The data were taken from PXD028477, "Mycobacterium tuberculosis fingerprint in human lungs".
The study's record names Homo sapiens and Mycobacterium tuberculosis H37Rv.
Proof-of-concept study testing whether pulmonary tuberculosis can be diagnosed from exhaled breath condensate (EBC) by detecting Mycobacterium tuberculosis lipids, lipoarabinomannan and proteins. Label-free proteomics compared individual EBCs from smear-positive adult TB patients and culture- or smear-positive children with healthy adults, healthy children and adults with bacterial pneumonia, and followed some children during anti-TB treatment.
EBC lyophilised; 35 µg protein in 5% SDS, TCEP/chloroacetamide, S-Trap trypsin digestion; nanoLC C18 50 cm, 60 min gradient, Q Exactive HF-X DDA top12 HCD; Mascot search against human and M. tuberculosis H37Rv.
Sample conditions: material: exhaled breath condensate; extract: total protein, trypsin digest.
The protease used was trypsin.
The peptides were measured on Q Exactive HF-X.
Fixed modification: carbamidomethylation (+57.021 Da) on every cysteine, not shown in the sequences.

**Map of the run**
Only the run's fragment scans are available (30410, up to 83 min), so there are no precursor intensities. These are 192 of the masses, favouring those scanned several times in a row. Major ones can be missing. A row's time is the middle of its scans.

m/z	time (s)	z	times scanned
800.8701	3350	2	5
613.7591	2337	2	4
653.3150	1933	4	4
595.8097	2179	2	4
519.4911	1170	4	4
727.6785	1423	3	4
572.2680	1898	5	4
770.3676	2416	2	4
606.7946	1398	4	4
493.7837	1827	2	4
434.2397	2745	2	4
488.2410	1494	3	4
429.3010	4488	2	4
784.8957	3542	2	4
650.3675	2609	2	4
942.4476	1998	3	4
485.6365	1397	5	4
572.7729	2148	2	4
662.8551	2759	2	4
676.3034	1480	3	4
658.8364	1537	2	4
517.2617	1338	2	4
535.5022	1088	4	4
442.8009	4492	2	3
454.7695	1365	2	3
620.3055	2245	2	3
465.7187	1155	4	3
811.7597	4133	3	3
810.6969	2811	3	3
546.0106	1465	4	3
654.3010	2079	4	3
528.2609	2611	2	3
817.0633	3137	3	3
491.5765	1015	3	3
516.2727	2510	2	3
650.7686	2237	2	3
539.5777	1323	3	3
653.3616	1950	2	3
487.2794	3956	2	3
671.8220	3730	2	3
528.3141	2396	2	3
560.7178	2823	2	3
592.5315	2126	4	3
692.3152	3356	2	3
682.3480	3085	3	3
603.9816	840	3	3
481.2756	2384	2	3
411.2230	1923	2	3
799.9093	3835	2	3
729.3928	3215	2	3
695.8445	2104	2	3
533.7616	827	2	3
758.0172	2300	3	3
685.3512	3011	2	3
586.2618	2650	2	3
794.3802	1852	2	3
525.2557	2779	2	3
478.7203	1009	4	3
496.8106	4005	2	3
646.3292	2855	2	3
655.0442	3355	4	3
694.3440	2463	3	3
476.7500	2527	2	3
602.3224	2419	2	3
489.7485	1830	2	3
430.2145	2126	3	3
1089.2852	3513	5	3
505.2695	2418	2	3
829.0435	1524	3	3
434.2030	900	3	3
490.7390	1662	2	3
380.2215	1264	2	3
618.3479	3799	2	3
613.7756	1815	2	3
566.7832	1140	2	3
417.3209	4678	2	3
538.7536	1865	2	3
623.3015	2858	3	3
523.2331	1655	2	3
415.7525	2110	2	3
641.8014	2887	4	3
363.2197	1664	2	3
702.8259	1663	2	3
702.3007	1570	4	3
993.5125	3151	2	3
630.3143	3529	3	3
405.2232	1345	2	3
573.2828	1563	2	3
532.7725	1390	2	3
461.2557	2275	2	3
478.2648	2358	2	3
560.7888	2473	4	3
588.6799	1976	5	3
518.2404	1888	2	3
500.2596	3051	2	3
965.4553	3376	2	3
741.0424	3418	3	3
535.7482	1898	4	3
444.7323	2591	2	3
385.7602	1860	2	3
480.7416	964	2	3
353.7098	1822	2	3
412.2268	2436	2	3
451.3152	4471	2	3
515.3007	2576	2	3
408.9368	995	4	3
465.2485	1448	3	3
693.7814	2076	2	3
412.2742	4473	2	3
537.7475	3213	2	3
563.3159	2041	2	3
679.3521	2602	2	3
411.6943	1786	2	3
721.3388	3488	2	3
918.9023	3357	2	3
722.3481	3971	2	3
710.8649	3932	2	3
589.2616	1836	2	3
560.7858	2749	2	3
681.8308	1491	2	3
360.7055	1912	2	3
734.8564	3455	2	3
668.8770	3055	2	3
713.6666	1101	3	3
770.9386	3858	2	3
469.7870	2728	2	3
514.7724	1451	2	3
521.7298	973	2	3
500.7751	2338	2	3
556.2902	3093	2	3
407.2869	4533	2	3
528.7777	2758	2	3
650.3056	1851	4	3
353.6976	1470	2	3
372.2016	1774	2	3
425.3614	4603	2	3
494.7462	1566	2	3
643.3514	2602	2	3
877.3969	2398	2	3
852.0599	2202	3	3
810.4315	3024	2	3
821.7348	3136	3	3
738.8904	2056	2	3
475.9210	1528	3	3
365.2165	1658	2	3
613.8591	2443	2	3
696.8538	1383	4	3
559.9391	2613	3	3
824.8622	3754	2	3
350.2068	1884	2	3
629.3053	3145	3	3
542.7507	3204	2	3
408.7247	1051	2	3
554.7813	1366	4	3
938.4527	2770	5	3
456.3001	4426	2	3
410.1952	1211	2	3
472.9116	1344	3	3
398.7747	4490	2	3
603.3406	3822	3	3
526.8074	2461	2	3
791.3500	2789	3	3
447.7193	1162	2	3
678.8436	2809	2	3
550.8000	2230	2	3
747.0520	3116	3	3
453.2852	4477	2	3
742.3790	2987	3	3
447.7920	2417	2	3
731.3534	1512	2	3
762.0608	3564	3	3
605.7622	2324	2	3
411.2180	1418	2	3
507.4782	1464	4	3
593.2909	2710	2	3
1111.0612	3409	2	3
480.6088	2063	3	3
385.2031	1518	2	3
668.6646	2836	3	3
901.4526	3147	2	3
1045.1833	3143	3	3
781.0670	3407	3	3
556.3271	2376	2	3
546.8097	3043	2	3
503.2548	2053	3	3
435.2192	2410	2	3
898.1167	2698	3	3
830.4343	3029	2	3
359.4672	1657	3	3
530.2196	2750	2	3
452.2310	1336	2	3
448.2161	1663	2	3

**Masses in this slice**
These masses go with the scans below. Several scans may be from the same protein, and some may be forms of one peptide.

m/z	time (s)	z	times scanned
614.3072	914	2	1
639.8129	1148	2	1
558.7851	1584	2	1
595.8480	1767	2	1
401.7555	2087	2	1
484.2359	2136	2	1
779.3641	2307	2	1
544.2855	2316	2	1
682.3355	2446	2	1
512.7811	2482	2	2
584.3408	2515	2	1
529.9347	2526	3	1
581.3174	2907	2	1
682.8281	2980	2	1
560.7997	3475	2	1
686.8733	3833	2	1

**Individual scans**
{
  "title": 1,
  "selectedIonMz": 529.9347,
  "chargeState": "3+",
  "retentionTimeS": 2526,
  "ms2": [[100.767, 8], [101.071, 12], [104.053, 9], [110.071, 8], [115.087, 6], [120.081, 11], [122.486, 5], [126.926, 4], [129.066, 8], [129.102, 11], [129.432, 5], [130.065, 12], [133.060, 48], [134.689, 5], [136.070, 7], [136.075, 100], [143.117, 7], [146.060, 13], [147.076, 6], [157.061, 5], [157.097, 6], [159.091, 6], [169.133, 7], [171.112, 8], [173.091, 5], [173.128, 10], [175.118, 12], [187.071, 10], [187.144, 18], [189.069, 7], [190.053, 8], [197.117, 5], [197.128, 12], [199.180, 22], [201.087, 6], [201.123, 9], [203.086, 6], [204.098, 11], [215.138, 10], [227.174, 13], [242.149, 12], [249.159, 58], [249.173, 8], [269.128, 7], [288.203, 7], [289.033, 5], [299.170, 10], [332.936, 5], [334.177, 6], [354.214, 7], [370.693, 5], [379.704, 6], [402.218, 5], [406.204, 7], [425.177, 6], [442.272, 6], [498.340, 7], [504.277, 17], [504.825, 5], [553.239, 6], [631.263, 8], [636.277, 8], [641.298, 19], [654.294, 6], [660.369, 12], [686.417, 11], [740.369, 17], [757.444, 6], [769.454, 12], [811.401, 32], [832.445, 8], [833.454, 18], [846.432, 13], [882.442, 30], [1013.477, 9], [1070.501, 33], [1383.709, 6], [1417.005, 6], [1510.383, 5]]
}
Labelled peaks: 136.08 = imm(Y), 249.16 = a2, 1070.50 = y10, 811.40 = y7, 882.44 = y8, 641.30 = y5, 740.37 = y6, 242.15 = int(LGA), 175.12 = y1, 299.17 = int(GAIG), 1013.48 = y9, 104.05 = imm(M), 110.07 = imm(H), 406.20 = y7^2+, 334.18 = b3, 370.69 = y6^2+
Best match: YLGAIGMAAVEAHER
Chance of being right: 99%
Other candidates: nothing close

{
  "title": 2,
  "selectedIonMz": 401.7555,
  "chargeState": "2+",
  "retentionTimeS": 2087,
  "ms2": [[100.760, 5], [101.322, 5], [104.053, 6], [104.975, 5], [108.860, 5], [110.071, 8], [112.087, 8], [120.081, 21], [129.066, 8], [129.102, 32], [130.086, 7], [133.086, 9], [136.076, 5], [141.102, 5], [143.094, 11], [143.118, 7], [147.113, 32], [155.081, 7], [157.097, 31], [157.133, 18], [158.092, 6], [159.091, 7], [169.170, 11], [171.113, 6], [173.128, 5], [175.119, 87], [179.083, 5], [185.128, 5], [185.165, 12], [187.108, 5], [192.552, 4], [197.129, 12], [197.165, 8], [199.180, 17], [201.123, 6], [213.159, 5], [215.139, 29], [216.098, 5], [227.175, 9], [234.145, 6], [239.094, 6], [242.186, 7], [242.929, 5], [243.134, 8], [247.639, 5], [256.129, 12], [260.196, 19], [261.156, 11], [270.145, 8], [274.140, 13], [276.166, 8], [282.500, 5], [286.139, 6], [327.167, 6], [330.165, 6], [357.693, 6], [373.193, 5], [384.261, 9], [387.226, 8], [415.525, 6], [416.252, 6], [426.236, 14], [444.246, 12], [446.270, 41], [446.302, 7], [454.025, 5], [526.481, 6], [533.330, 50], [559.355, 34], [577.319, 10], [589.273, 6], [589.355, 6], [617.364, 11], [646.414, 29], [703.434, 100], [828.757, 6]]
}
Labelled peaks: 703.43 = y7, 533.33 = y5, 147.11 = y1, 129.10 = a2, 157.10 = b2, 646.41 = y6, 215.14 = y4-NH3^2+, 260.20 = y2, 426.24 = b5-H2O, 274.14 = int(SSV), 256.13 = int(SSV-H2O), 444.25 = b5, 387.23 = int(ISSV), 130.09 = y1-NH3, 446.30 = y4, 242.19 = a3, 416.25 = a5
Best match: VGISSVLK
Chance of being right: 99%
Other candidates: nothing close

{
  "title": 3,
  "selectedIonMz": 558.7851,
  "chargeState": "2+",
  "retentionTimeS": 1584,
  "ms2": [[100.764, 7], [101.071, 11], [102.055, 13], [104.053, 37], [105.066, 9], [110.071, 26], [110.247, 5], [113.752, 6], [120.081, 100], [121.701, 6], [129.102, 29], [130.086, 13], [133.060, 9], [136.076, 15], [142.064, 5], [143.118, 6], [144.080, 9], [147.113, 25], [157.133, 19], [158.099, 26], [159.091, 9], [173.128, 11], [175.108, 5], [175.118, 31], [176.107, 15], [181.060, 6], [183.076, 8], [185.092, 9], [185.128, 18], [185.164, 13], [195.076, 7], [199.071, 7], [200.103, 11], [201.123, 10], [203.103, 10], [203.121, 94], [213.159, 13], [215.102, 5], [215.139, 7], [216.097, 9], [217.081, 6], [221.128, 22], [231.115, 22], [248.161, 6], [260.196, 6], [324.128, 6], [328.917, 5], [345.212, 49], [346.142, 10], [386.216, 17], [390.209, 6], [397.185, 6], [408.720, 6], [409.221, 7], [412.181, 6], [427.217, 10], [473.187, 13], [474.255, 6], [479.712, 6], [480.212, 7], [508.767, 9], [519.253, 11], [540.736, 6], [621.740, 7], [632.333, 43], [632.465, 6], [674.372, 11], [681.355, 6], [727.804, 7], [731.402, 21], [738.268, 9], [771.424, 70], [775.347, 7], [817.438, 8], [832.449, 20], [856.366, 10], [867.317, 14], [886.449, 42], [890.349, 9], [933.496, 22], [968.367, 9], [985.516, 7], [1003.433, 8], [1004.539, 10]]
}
Labelled peaks: 203.12 = a2, 771.42 = y7, 345.21 = y3, 886.45 = y8, 104.05 = imm(M), 129.10 = y1-H2O, 147.11 = y1, 231.12 = b2, 386.22 = y7^2+, 102.06 = imm(E), 130.09 = y1-NH3, 674.37 = y6, 346.14 = b3, 427.22 = int(PSIE), 985.52 = y9, 474.26 = y4, 248.16 = y2
Best match: MVDPSIEPTK
Chance of being right: 99%
Other candidates: nothing close

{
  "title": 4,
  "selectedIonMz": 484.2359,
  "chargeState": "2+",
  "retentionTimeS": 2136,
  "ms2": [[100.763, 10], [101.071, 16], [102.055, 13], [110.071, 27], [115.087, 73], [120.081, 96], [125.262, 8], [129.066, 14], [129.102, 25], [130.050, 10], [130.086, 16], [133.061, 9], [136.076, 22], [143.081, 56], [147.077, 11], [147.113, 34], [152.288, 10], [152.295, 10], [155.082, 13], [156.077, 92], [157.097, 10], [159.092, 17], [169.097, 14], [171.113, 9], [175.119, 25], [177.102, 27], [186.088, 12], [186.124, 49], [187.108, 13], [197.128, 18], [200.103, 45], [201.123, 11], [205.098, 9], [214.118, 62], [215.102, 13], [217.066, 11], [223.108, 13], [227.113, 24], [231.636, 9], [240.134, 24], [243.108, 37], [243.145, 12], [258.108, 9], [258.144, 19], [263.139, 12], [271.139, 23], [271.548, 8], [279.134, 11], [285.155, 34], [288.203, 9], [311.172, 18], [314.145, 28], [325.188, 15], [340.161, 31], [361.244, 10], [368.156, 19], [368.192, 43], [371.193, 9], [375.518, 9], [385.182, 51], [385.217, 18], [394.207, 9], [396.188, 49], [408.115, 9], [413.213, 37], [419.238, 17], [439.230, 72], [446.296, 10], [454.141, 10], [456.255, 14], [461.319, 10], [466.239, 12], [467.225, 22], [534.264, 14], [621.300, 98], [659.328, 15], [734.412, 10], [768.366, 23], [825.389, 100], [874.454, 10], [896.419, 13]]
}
Labelled peaks: 825.39 = y7, 621.30 = y5, 120.08 = imm(F), 115.09 = a2, 143.08 = b2, 200.10 = b3, 768.37 = y6, 419.24 = y3, 534.26 = y4, 896.42 = y8, 263.14 = y2
Best match: AAGFSDRPF
Chance of being right: 99%
Other candidates: nothing close

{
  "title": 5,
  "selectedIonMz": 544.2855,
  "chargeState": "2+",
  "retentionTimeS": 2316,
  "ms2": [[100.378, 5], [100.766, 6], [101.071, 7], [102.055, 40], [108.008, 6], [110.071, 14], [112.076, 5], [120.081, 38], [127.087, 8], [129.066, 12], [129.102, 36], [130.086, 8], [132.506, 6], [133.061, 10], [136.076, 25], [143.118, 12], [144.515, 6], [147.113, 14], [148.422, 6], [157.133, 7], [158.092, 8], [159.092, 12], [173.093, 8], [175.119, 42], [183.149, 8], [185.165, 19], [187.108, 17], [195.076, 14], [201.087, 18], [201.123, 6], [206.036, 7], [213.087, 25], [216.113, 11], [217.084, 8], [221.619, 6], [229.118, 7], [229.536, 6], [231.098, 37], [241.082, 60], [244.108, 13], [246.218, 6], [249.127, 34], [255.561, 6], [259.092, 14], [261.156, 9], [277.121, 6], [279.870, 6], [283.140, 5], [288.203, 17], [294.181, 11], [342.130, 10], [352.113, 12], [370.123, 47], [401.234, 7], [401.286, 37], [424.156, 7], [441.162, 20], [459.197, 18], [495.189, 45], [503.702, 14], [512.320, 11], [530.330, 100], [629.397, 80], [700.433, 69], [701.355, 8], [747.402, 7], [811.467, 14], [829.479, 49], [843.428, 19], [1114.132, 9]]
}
Labelled peaks: 530.33 = y4, 629.40 = y5, 700.43 = y6, 241.08 = b2-H2O, 829.48 = y7, 370.12 = b3-H2O, 175.12 = y1, 102.06 = a1, 231.10 = a2, 401.29 = y3, 441.16 = b4-H2O, 201.09 = int(EA), 288.20 = y2, 259.09 = b2, 811.47 = y7-H2O, 512.32 = y4-H2O, 158.09 = y1-NH3, 173.09 = int(EA-CO), 229.12 = int(VE), 201.12 = int(VE-CO)
Best match: EEEAVELLR
Chance of being right: 99%
Other candidates: nothing close

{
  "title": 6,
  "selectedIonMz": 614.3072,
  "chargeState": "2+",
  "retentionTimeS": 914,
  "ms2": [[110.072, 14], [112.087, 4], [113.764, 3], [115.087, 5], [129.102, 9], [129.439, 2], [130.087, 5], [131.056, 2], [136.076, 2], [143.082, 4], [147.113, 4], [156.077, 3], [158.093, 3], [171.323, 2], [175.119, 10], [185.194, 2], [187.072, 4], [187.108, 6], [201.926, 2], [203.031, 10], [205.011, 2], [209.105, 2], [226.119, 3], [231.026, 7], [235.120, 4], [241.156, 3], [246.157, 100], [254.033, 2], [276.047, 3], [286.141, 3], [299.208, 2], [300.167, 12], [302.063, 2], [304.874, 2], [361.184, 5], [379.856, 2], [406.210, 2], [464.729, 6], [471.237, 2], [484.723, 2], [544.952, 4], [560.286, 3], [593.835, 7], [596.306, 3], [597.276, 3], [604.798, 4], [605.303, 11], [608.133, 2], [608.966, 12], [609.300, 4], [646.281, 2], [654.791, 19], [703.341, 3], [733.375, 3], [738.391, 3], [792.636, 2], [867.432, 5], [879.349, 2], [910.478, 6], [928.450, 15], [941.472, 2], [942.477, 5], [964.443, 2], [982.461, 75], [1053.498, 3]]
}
Labelled peaks: 246.16 = y2, 982.46 = b9, 928.45 = y9, 300.17 = b2, 605.30 = prec-H2O^2+, 175.12 = y1, 464.73 = y9^2+, 115.09 = int(AA-CO), 361.18 = y3, 867.43 = b8, 143.08 = int(AA), 112.09 = imm(R-NH3), 187.07 = int(DA), 703.34 = y7, 1053.50 = b10, 738.39 = b7, 226.12 = int(PQ), 158.09 = y1-NH3, 964.44 = b9-H2O
Best match: (ac)-TRPQAAAEDAR
Chance of being right: 99%
Other candidates: nothing close

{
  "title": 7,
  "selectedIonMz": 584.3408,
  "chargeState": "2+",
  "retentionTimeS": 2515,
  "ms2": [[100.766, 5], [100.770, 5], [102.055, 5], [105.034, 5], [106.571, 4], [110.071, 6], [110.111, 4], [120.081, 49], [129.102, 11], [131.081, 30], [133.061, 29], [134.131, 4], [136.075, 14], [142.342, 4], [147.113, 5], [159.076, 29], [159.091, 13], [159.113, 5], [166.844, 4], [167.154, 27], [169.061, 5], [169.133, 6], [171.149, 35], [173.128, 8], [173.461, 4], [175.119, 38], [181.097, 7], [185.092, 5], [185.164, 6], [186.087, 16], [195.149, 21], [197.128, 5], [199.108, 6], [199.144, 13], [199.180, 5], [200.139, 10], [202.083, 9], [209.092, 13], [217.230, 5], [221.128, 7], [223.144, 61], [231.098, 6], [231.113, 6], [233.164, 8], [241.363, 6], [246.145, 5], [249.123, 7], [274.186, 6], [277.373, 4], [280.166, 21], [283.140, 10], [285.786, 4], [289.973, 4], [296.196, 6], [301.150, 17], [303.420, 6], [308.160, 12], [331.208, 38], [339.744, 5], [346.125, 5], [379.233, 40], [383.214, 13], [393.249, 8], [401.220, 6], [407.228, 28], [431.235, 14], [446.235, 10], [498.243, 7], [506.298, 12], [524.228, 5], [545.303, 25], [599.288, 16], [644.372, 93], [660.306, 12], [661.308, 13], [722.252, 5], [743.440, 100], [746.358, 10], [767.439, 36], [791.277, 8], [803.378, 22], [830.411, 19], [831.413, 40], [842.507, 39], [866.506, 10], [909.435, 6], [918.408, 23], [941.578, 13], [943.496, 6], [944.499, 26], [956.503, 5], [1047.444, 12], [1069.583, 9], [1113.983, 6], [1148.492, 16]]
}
Labelled peaks: 743.44 = y7, 644.37 = y6, 842.51 = y8, 331.21 = y3, 175.12 = y1, 407.23 = b4-H2O, 545.30 = y5, 941.58 = y9, 209.09 = b2-H2O, 308.16 = b3-H2O, 506.30 = b5-H2O, 446.24 = y4, 296.20 = int(PVV), 199.11 = a2, 274.19 = y2, 102.06 = a1
Best match: EPVVVVVDGVR
Chance of being right: 99%
Other candidates: nothing close
Probably co-isolated: SAANLFTEDGFTDAHR (3+), giving 159.08 = b2, 383.21 = y3, 498.24 = y4, 599.29 = y5, 746.36 = y6, 803.38 = y7, 918.41 = y8, 1047.44 = y9, 1148.49 = y10

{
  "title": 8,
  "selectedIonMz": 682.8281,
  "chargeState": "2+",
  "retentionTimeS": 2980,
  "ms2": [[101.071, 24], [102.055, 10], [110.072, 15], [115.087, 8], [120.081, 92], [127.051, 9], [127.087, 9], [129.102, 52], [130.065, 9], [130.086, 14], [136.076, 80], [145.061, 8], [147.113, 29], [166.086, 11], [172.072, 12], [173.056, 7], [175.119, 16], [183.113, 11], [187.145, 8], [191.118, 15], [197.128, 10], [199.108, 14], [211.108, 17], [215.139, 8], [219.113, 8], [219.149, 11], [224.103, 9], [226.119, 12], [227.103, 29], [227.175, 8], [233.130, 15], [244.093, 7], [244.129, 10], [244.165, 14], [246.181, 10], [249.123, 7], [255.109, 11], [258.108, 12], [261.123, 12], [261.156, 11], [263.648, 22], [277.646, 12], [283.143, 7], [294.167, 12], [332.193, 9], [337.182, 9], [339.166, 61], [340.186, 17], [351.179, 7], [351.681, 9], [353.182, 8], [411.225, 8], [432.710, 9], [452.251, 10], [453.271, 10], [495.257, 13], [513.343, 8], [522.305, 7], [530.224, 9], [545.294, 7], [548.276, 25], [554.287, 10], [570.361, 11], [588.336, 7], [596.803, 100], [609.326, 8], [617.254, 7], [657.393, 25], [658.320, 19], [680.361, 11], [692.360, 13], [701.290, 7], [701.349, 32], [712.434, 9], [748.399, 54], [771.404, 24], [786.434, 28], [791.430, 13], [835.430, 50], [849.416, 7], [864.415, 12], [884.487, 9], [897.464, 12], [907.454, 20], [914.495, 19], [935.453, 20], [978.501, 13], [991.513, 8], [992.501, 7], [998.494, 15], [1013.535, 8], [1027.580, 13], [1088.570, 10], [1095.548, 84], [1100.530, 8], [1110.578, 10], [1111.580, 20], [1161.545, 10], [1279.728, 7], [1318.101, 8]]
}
Labelled peaks: 596.80 = y10^2+, 120.08 = imm(F), 1095.55 = y9, 136.08 = imm(Y), 748.40 = y6, 835.43 = y7, 548.28 = y9^2+, 175.12 = y1, 998.49 = y8, 102.06 = imm(E), 530.22 = b5, 145.06 = a2, 173.06 = b2, 522.31 = y4, 617.25 = b6
Best match: N(deam)GPPYSPEFISR
Chance of being right: 95%
Other candidates: nothing close

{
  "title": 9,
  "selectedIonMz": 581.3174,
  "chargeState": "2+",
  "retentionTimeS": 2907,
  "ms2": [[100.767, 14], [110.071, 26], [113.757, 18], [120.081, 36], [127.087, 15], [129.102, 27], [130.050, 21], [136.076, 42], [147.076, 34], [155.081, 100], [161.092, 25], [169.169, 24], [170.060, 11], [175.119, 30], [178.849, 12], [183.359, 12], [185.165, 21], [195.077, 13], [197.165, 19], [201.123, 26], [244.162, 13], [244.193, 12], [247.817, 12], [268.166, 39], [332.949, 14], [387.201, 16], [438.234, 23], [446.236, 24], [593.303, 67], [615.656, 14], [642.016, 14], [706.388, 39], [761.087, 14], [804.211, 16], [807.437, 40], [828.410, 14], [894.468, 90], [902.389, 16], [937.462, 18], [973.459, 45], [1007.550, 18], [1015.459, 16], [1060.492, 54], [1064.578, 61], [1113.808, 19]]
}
Labelled peaks: 155.08 = b2, 894.47 = y8, 593.30 = y5, 1064.58 = y10, 807.44 = y7, 268.17 = b3, 706.39 = y6, 120.08 = imm(F), 175.12 = y1, 201.12 = int(LS), 446.24 = y4, 438.23 = b5-H2O, 1007.55 = y9, 127.09 = a2
Best match: PGLSTIFSPSR
Chance of being right: 99%
Other candidates: nothing close

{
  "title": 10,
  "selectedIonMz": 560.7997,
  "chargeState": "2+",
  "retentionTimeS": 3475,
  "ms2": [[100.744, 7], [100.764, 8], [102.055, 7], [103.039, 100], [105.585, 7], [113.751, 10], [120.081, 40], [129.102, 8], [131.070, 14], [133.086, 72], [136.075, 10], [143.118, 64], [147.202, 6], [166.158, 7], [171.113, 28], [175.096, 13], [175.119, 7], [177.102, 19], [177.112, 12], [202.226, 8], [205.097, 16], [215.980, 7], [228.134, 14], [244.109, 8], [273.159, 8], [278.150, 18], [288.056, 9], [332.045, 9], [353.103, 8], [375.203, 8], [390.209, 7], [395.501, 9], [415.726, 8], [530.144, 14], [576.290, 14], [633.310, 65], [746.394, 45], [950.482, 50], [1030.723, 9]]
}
Labelled peaks: 633.31 = y5, 143.12 = a2, 950.48 = y8, 746.39 = y6, 120.08 = imm(F), 171.11 = b2, 177.10 = int(GF-CO), 205.10 = int(GF), 576.29 = y4, 228.13 = b3, 375.20 = b4, 244.11 = int(GW), 175.12 = y1, 390.21 = y3
Best match: GIGFLGWNTR
Chance of being right: 99%
Other candidates: nothing close

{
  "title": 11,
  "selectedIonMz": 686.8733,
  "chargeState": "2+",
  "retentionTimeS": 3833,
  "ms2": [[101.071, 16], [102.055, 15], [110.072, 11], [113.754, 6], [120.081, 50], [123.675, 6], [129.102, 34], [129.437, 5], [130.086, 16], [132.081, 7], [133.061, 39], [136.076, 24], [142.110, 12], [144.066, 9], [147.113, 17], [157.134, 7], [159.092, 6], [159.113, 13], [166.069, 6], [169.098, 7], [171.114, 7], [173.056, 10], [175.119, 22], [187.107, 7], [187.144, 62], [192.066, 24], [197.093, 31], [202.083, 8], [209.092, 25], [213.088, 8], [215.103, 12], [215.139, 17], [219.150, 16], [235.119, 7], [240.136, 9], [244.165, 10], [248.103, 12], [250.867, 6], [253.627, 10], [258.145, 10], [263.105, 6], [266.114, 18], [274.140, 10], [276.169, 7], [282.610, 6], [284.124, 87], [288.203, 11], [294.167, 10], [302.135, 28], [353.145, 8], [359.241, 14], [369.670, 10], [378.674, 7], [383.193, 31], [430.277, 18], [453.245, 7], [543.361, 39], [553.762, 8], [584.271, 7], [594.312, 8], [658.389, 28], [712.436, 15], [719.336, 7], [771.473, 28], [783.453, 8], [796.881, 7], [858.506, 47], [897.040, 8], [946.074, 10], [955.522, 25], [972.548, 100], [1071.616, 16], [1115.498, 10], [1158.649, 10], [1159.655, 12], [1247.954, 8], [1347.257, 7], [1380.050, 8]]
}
Labelled peaks: 972.55 = y9, 284.12 = b3-H2O, 858.51 = y8, 543.36 = y5, 197.09 = b2-H2O, 383.19 = b4-H2O, 771.47 = y7, 302.14 = b3, 658.39 = y6, 955.52 = y9-NH3, 175.12 = y1, 430.28 = y4, 1071.62 = y10, 359.24 = y3, 215.10 = b2, 1159.66 = y11 M+1, 288.20 = y2, 258.15 = int(ASV), 1158.65 = y11, 274.14 = a3, 144.07 = b1, 240.14 = int(ASV-H2O), 202.08 = int(NS), 187.11 = a2, 584.27 = b6-H2O
Best match: (ac)-TASVNSLDLAAIR
Chance of being right: 99%
Other candidates: nothing close

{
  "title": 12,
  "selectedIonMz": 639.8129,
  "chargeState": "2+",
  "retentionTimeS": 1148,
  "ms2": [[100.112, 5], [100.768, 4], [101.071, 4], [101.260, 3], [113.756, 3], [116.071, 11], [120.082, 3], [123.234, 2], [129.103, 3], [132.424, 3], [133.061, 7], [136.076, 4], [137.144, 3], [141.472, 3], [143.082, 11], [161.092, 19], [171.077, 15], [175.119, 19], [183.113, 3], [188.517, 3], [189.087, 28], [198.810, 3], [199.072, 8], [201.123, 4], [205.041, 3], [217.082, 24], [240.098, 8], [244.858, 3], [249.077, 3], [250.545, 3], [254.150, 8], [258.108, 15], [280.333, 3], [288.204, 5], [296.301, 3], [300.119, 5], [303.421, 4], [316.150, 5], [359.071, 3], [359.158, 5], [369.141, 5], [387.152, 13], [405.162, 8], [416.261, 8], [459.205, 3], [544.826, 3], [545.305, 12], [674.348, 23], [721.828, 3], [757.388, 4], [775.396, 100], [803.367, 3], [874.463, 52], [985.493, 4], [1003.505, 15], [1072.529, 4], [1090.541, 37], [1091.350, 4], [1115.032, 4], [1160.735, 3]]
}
Labelled peaks: 775.40 = y6, 874.46 = y7, 1090.54 = y9, 189.09 = b2, 217.08 = int(SE), 674.35 = y5, 175.12 = y1, 161.09 = a2, 1003.51 = y8, 171.08 = b2-H2O, 258.11 = b3-H2O, 387.15 = b4-H2O, 545.31 = y4, 405.16 = b4, 199.07 = int(SE-H2O), 416.26 = y3, 316.15 = int(SEV), 288.20 = y2, 1072.53 = y9-H2O, 985.49 = y8-H2O, 201.12 = int(VT), 101.07 = imm(Q), 757.39 = y6-H2O, 183.11 = int(VT-H2O)
Best match: STSEVTEEQIR
Chance of being right: 99%
Other candidates: nothing close

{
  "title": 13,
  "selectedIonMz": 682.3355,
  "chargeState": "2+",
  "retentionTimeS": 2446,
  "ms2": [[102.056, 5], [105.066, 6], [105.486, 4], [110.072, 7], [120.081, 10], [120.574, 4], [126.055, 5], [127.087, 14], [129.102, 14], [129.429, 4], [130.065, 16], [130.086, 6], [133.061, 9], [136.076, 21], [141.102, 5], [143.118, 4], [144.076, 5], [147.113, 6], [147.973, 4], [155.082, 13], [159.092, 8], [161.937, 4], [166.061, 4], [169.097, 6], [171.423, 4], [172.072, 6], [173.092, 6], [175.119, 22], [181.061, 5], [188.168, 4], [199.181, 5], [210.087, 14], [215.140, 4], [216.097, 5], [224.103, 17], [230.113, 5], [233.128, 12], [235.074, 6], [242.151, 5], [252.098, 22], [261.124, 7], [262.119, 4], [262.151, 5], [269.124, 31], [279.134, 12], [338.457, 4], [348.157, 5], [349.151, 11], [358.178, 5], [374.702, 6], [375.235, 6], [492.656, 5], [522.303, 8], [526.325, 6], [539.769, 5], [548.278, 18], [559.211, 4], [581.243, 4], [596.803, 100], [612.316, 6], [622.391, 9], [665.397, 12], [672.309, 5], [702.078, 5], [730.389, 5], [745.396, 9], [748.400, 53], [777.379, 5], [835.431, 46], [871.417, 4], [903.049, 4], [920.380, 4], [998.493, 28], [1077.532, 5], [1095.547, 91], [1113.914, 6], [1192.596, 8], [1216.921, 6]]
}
Compared with scan 8, the neutral mass is about 0.99 Da lighter. Shared peaks include scan 8's y1, y4, y6, y7, y8, y9, y9^2+ and y10^2+. Shifted by that mass: scan 8's b2 to 172.07.
Labelled peaks: 596.80 = y10^2+, 1095.55 = y9, 748.40 = y6, 835.43 = y7, 269.12 = b3, 998.49 = y8, 175.12 = y1, 252.10 = b3-NH3, 136.08 = imm(Y), 548.28 = y9^2+, 127.09 = int(GP-CO), 155.08 = int(GP), 233.13 = int(PY-CO), 349.15 = b4-NH3, 120.08 = imm(F), 522.30 = y4, 1192.60 = y10, 261.12 = int(PY), 172.07 = b2, 374.70 = y6^2+, 375.24 = y3, 539.77 = y9-NH3^2+, 358.18 = int(PPY), 144.08 = a2, 1077.53 = y9-H2O, 348.16 = int(PYS), 102.06 = imm(E), 262.15 = y2, 730.39 = y6-H2O
Best match: NGPPYSPEFISR
Chance of being right: 99%
Other candidates: nothing close

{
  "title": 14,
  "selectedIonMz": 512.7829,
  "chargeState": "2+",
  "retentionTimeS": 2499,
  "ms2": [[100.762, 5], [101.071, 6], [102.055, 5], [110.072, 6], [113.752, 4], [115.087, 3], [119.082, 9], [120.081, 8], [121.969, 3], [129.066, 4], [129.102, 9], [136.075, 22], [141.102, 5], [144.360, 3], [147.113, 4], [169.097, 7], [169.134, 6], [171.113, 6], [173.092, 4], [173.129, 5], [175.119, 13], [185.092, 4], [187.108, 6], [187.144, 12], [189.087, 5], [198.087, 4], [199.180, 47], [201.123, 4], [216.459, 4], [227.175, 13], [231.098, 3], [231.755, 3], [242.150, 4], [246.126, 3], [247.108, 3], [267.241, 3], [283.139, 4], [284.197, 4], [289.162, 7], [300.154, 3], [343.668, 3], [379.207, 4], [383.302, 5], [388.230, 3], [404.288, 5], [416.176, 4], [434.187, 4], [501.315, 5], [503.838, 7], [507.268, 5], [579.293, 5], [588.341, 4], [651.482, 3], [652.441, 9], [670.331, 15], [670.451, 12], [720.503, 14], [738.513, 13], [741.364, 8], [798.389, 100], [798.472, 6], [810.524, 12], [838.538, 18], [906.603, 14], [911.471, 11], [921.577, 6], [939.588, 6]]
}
Labelled peaks: 798.39 = y7, 199.18 = a2, 136.08 = imm(Y), 670.33 = y5, 227.18 = b2, 175.12 = y1, 911.47 = y8, 741.36 = y6, 120.08 = imm(F), 171.11 = int(LG), 101.07 = imm(Q), 507.27 = y4, 129.07 = int(GA), 242.15 = int(LGA), 284.20 = b3, 379.21 = y3
Best match: LLGAYQFGR
Chance of being right: 99%
Other candidates: nothing close

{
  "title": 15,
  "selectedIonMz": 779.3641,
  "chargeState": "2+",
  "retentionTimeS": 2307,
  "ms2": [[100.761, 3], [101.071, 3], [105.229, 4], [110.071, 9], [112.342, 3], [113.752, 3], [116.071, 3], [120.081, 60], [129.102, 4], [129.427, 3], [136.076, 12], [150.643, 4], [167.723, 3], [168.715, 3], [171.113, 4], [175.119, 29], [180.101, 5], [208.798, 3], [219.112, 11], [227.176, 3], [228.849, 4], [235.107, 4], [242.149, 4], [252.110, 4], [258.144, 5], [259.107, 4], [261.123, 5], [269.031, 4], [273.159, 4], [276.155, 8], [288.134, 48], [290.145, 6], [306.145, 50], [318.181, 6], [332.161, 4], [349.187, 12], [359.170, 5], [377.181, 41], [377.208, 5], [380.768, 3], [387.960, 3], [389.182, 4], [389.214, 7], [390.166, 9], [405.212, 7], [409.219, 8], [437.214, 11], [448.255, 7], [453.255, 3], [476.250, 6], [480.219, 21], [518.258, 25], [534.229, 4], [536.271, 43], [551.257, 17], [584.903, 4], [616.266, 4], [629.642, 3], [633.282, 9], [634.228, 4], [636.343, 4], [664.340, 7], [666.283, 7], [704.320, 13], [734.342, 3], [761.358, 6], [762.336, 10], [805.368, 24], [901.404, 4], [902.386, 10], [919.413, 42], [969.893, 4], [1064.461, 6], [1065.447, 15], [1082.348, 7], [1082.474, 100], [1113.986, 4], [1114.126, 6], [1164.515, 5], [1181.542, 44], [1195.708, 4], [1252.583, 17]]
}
Labelled peaks: 1082.47 = y9, 120.08 = imm(F), 306.15 = b3, 288.13 = b3-H2O, 1181.54 = y10, 919.41 = y8, 377.18 = b4, 175.12 = y1, 518.26 = y4, 805.37 = y7, 1252.58 = y11, 1065.45 = y9-NH3, 704.32 = y6, 136.08 = imm(Y), 349.19 = a4, 219.11 = int(FA), 902.39 = y8-NH3, 633.28 = y5, 405.21 = int(SFAV), 389.21 = y3, 448.26 = a5, 476.25 = b5, 1064.46 = y9-H2O, 318.18 = int(FAV), 290.15 = y2, 359.17 = b4-H2O, 1164.52 = y10-NH3, 235.11 = int(SF), 901.40 = y8-H2O, 171.11 = int(AV)
Best match: ASFAVYNTADEVDR
Chance of being right: 99%
Other candidates: nothing close

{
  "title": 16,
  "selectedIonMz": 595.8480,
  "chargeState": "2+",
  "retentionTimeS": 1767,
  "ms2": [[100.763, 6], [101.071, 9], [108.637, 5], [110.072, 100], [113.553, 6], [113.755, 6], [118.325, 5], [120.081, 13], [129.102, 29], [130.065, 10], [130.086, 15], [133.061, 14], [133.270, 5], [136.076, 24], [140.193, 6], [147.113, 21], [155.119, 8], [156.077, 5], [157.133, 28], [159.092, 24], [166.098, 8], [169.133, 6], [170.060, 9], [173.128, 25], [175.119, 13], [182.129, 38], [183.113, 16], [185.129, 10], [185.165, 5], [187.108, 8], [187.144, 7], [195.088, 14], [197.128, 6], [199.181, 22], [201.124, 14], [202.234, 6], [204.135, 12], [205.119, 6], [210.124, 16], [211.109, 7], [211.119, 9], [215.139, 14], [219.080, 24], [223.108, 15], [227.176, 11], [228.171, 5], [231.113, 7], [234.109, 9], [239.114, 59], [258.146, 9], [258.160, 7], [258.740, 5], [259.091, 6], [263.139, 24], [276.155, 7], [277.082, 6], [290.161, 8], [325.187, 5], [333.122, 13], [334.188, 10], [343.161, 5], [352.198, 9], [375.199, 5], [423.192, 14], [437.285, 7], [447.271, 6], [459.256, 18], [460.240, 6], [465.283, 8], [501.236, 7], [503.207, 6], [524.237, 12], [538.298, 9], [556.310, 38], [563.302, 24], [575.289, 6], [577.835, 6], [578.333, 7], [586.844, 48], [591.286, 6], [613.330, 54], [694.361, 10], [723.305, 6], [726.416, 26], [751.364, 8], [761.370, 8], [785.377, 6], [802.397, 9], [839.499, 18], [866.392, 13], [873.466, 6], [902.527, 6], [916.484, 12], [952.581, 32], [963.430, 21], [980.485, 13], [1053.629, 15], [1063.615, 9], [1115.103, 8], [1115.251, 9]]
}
Labelled peaks: 110.07 = imm(H), 239.11 = b2, 613.33 = y7, 586.84 = prec-H2O^2+, 556.31 = y6, 952.58 = y10, 129.10 = y1-H2O, 726.42 = y8, 147.11 = y1, 839.50 = y9, 459.26 = y5, 1053.63 = y11, 130.09 = y1-NH3, 204.14 = y2, 334.19 = b3-H2O, 538.30 = y6-H2O, 211.12 = a2, 352.20 = b3, 187.11 = y2-NH3, 465.28 = b4, 437.29 = a4, 447.27 = b4-H2O
Best match: HTLLLGPPGTGK
Chance of being right: 99%
Other candidates: nothing close

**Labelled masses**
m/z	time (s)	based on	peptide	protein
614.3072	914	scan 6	(ac)-TRPQAAAEDAR	eccA5
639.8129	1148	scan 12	STSEVTEEQIR	pknG
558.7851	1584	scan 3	MVDPSIEPTK	Alpha/beta hydrolase (P95229)
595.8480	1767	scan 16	HTLLLGPPGTGK	eccA5
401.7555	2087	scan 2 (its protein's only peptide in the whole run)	VGISSVLK	atsH (rests on one peptide)
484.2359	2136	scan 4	AAGFSDRPF	Alpha/beta hydrolase (P95229)
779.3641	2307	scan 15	ASFAVYNTADEVDR	csd
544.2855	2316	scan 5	EEEAVELLR	eccA5
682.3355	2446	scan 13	NGPPYSPEFISR	Alpha/beta hydrolase (P95229)
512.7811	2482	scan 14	LLGAYQFGR	mak
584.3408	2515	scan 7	EPVVVVVDGVR	Rv0480c
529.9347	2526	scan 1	YLGAIGMAAVEAHER	csd
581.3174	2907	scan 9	PGLSTIFSPSR	pknG
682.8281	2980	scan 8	N(deam)GPPYSPEFISR	Alpha/beta hydrolase (P95229)
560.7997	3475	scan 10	GIGFLGWNTR	Alpha/beta hydrolase (P95229)
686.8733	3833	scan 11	(ac)-TASVNSLDLAAIR	csd

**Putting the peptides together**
- Scans 1, 11 and 15: 3 peptides of Probable cysteine desulfurase (csd, P9WQ69). These scans cover residues 2-14, 299-313 and 389-402 of its 417 residues.
- Scans 3, 4, 8, 10 and 13: 4 peptides of Alpha/beta hydrolase (Rv0272c, P95229). These scans cover residues 70-79, 198-209, 234-242 and 253-262 of its 377 residues.
- Scans 5, 6 and 16: 3 peptides of ESX-5 secretion system protein EccA5 (eccA5, P9WPI1). These scans cover residues 2-12, 236-244 and 352-363 of its 610 residues.
- Scans 9 and 12: 2 peptides of Serine/threonine-protein kinase PknG (pknG, P9WI73). These scans cover residues 409-419 and 652-662 of its 750 residues.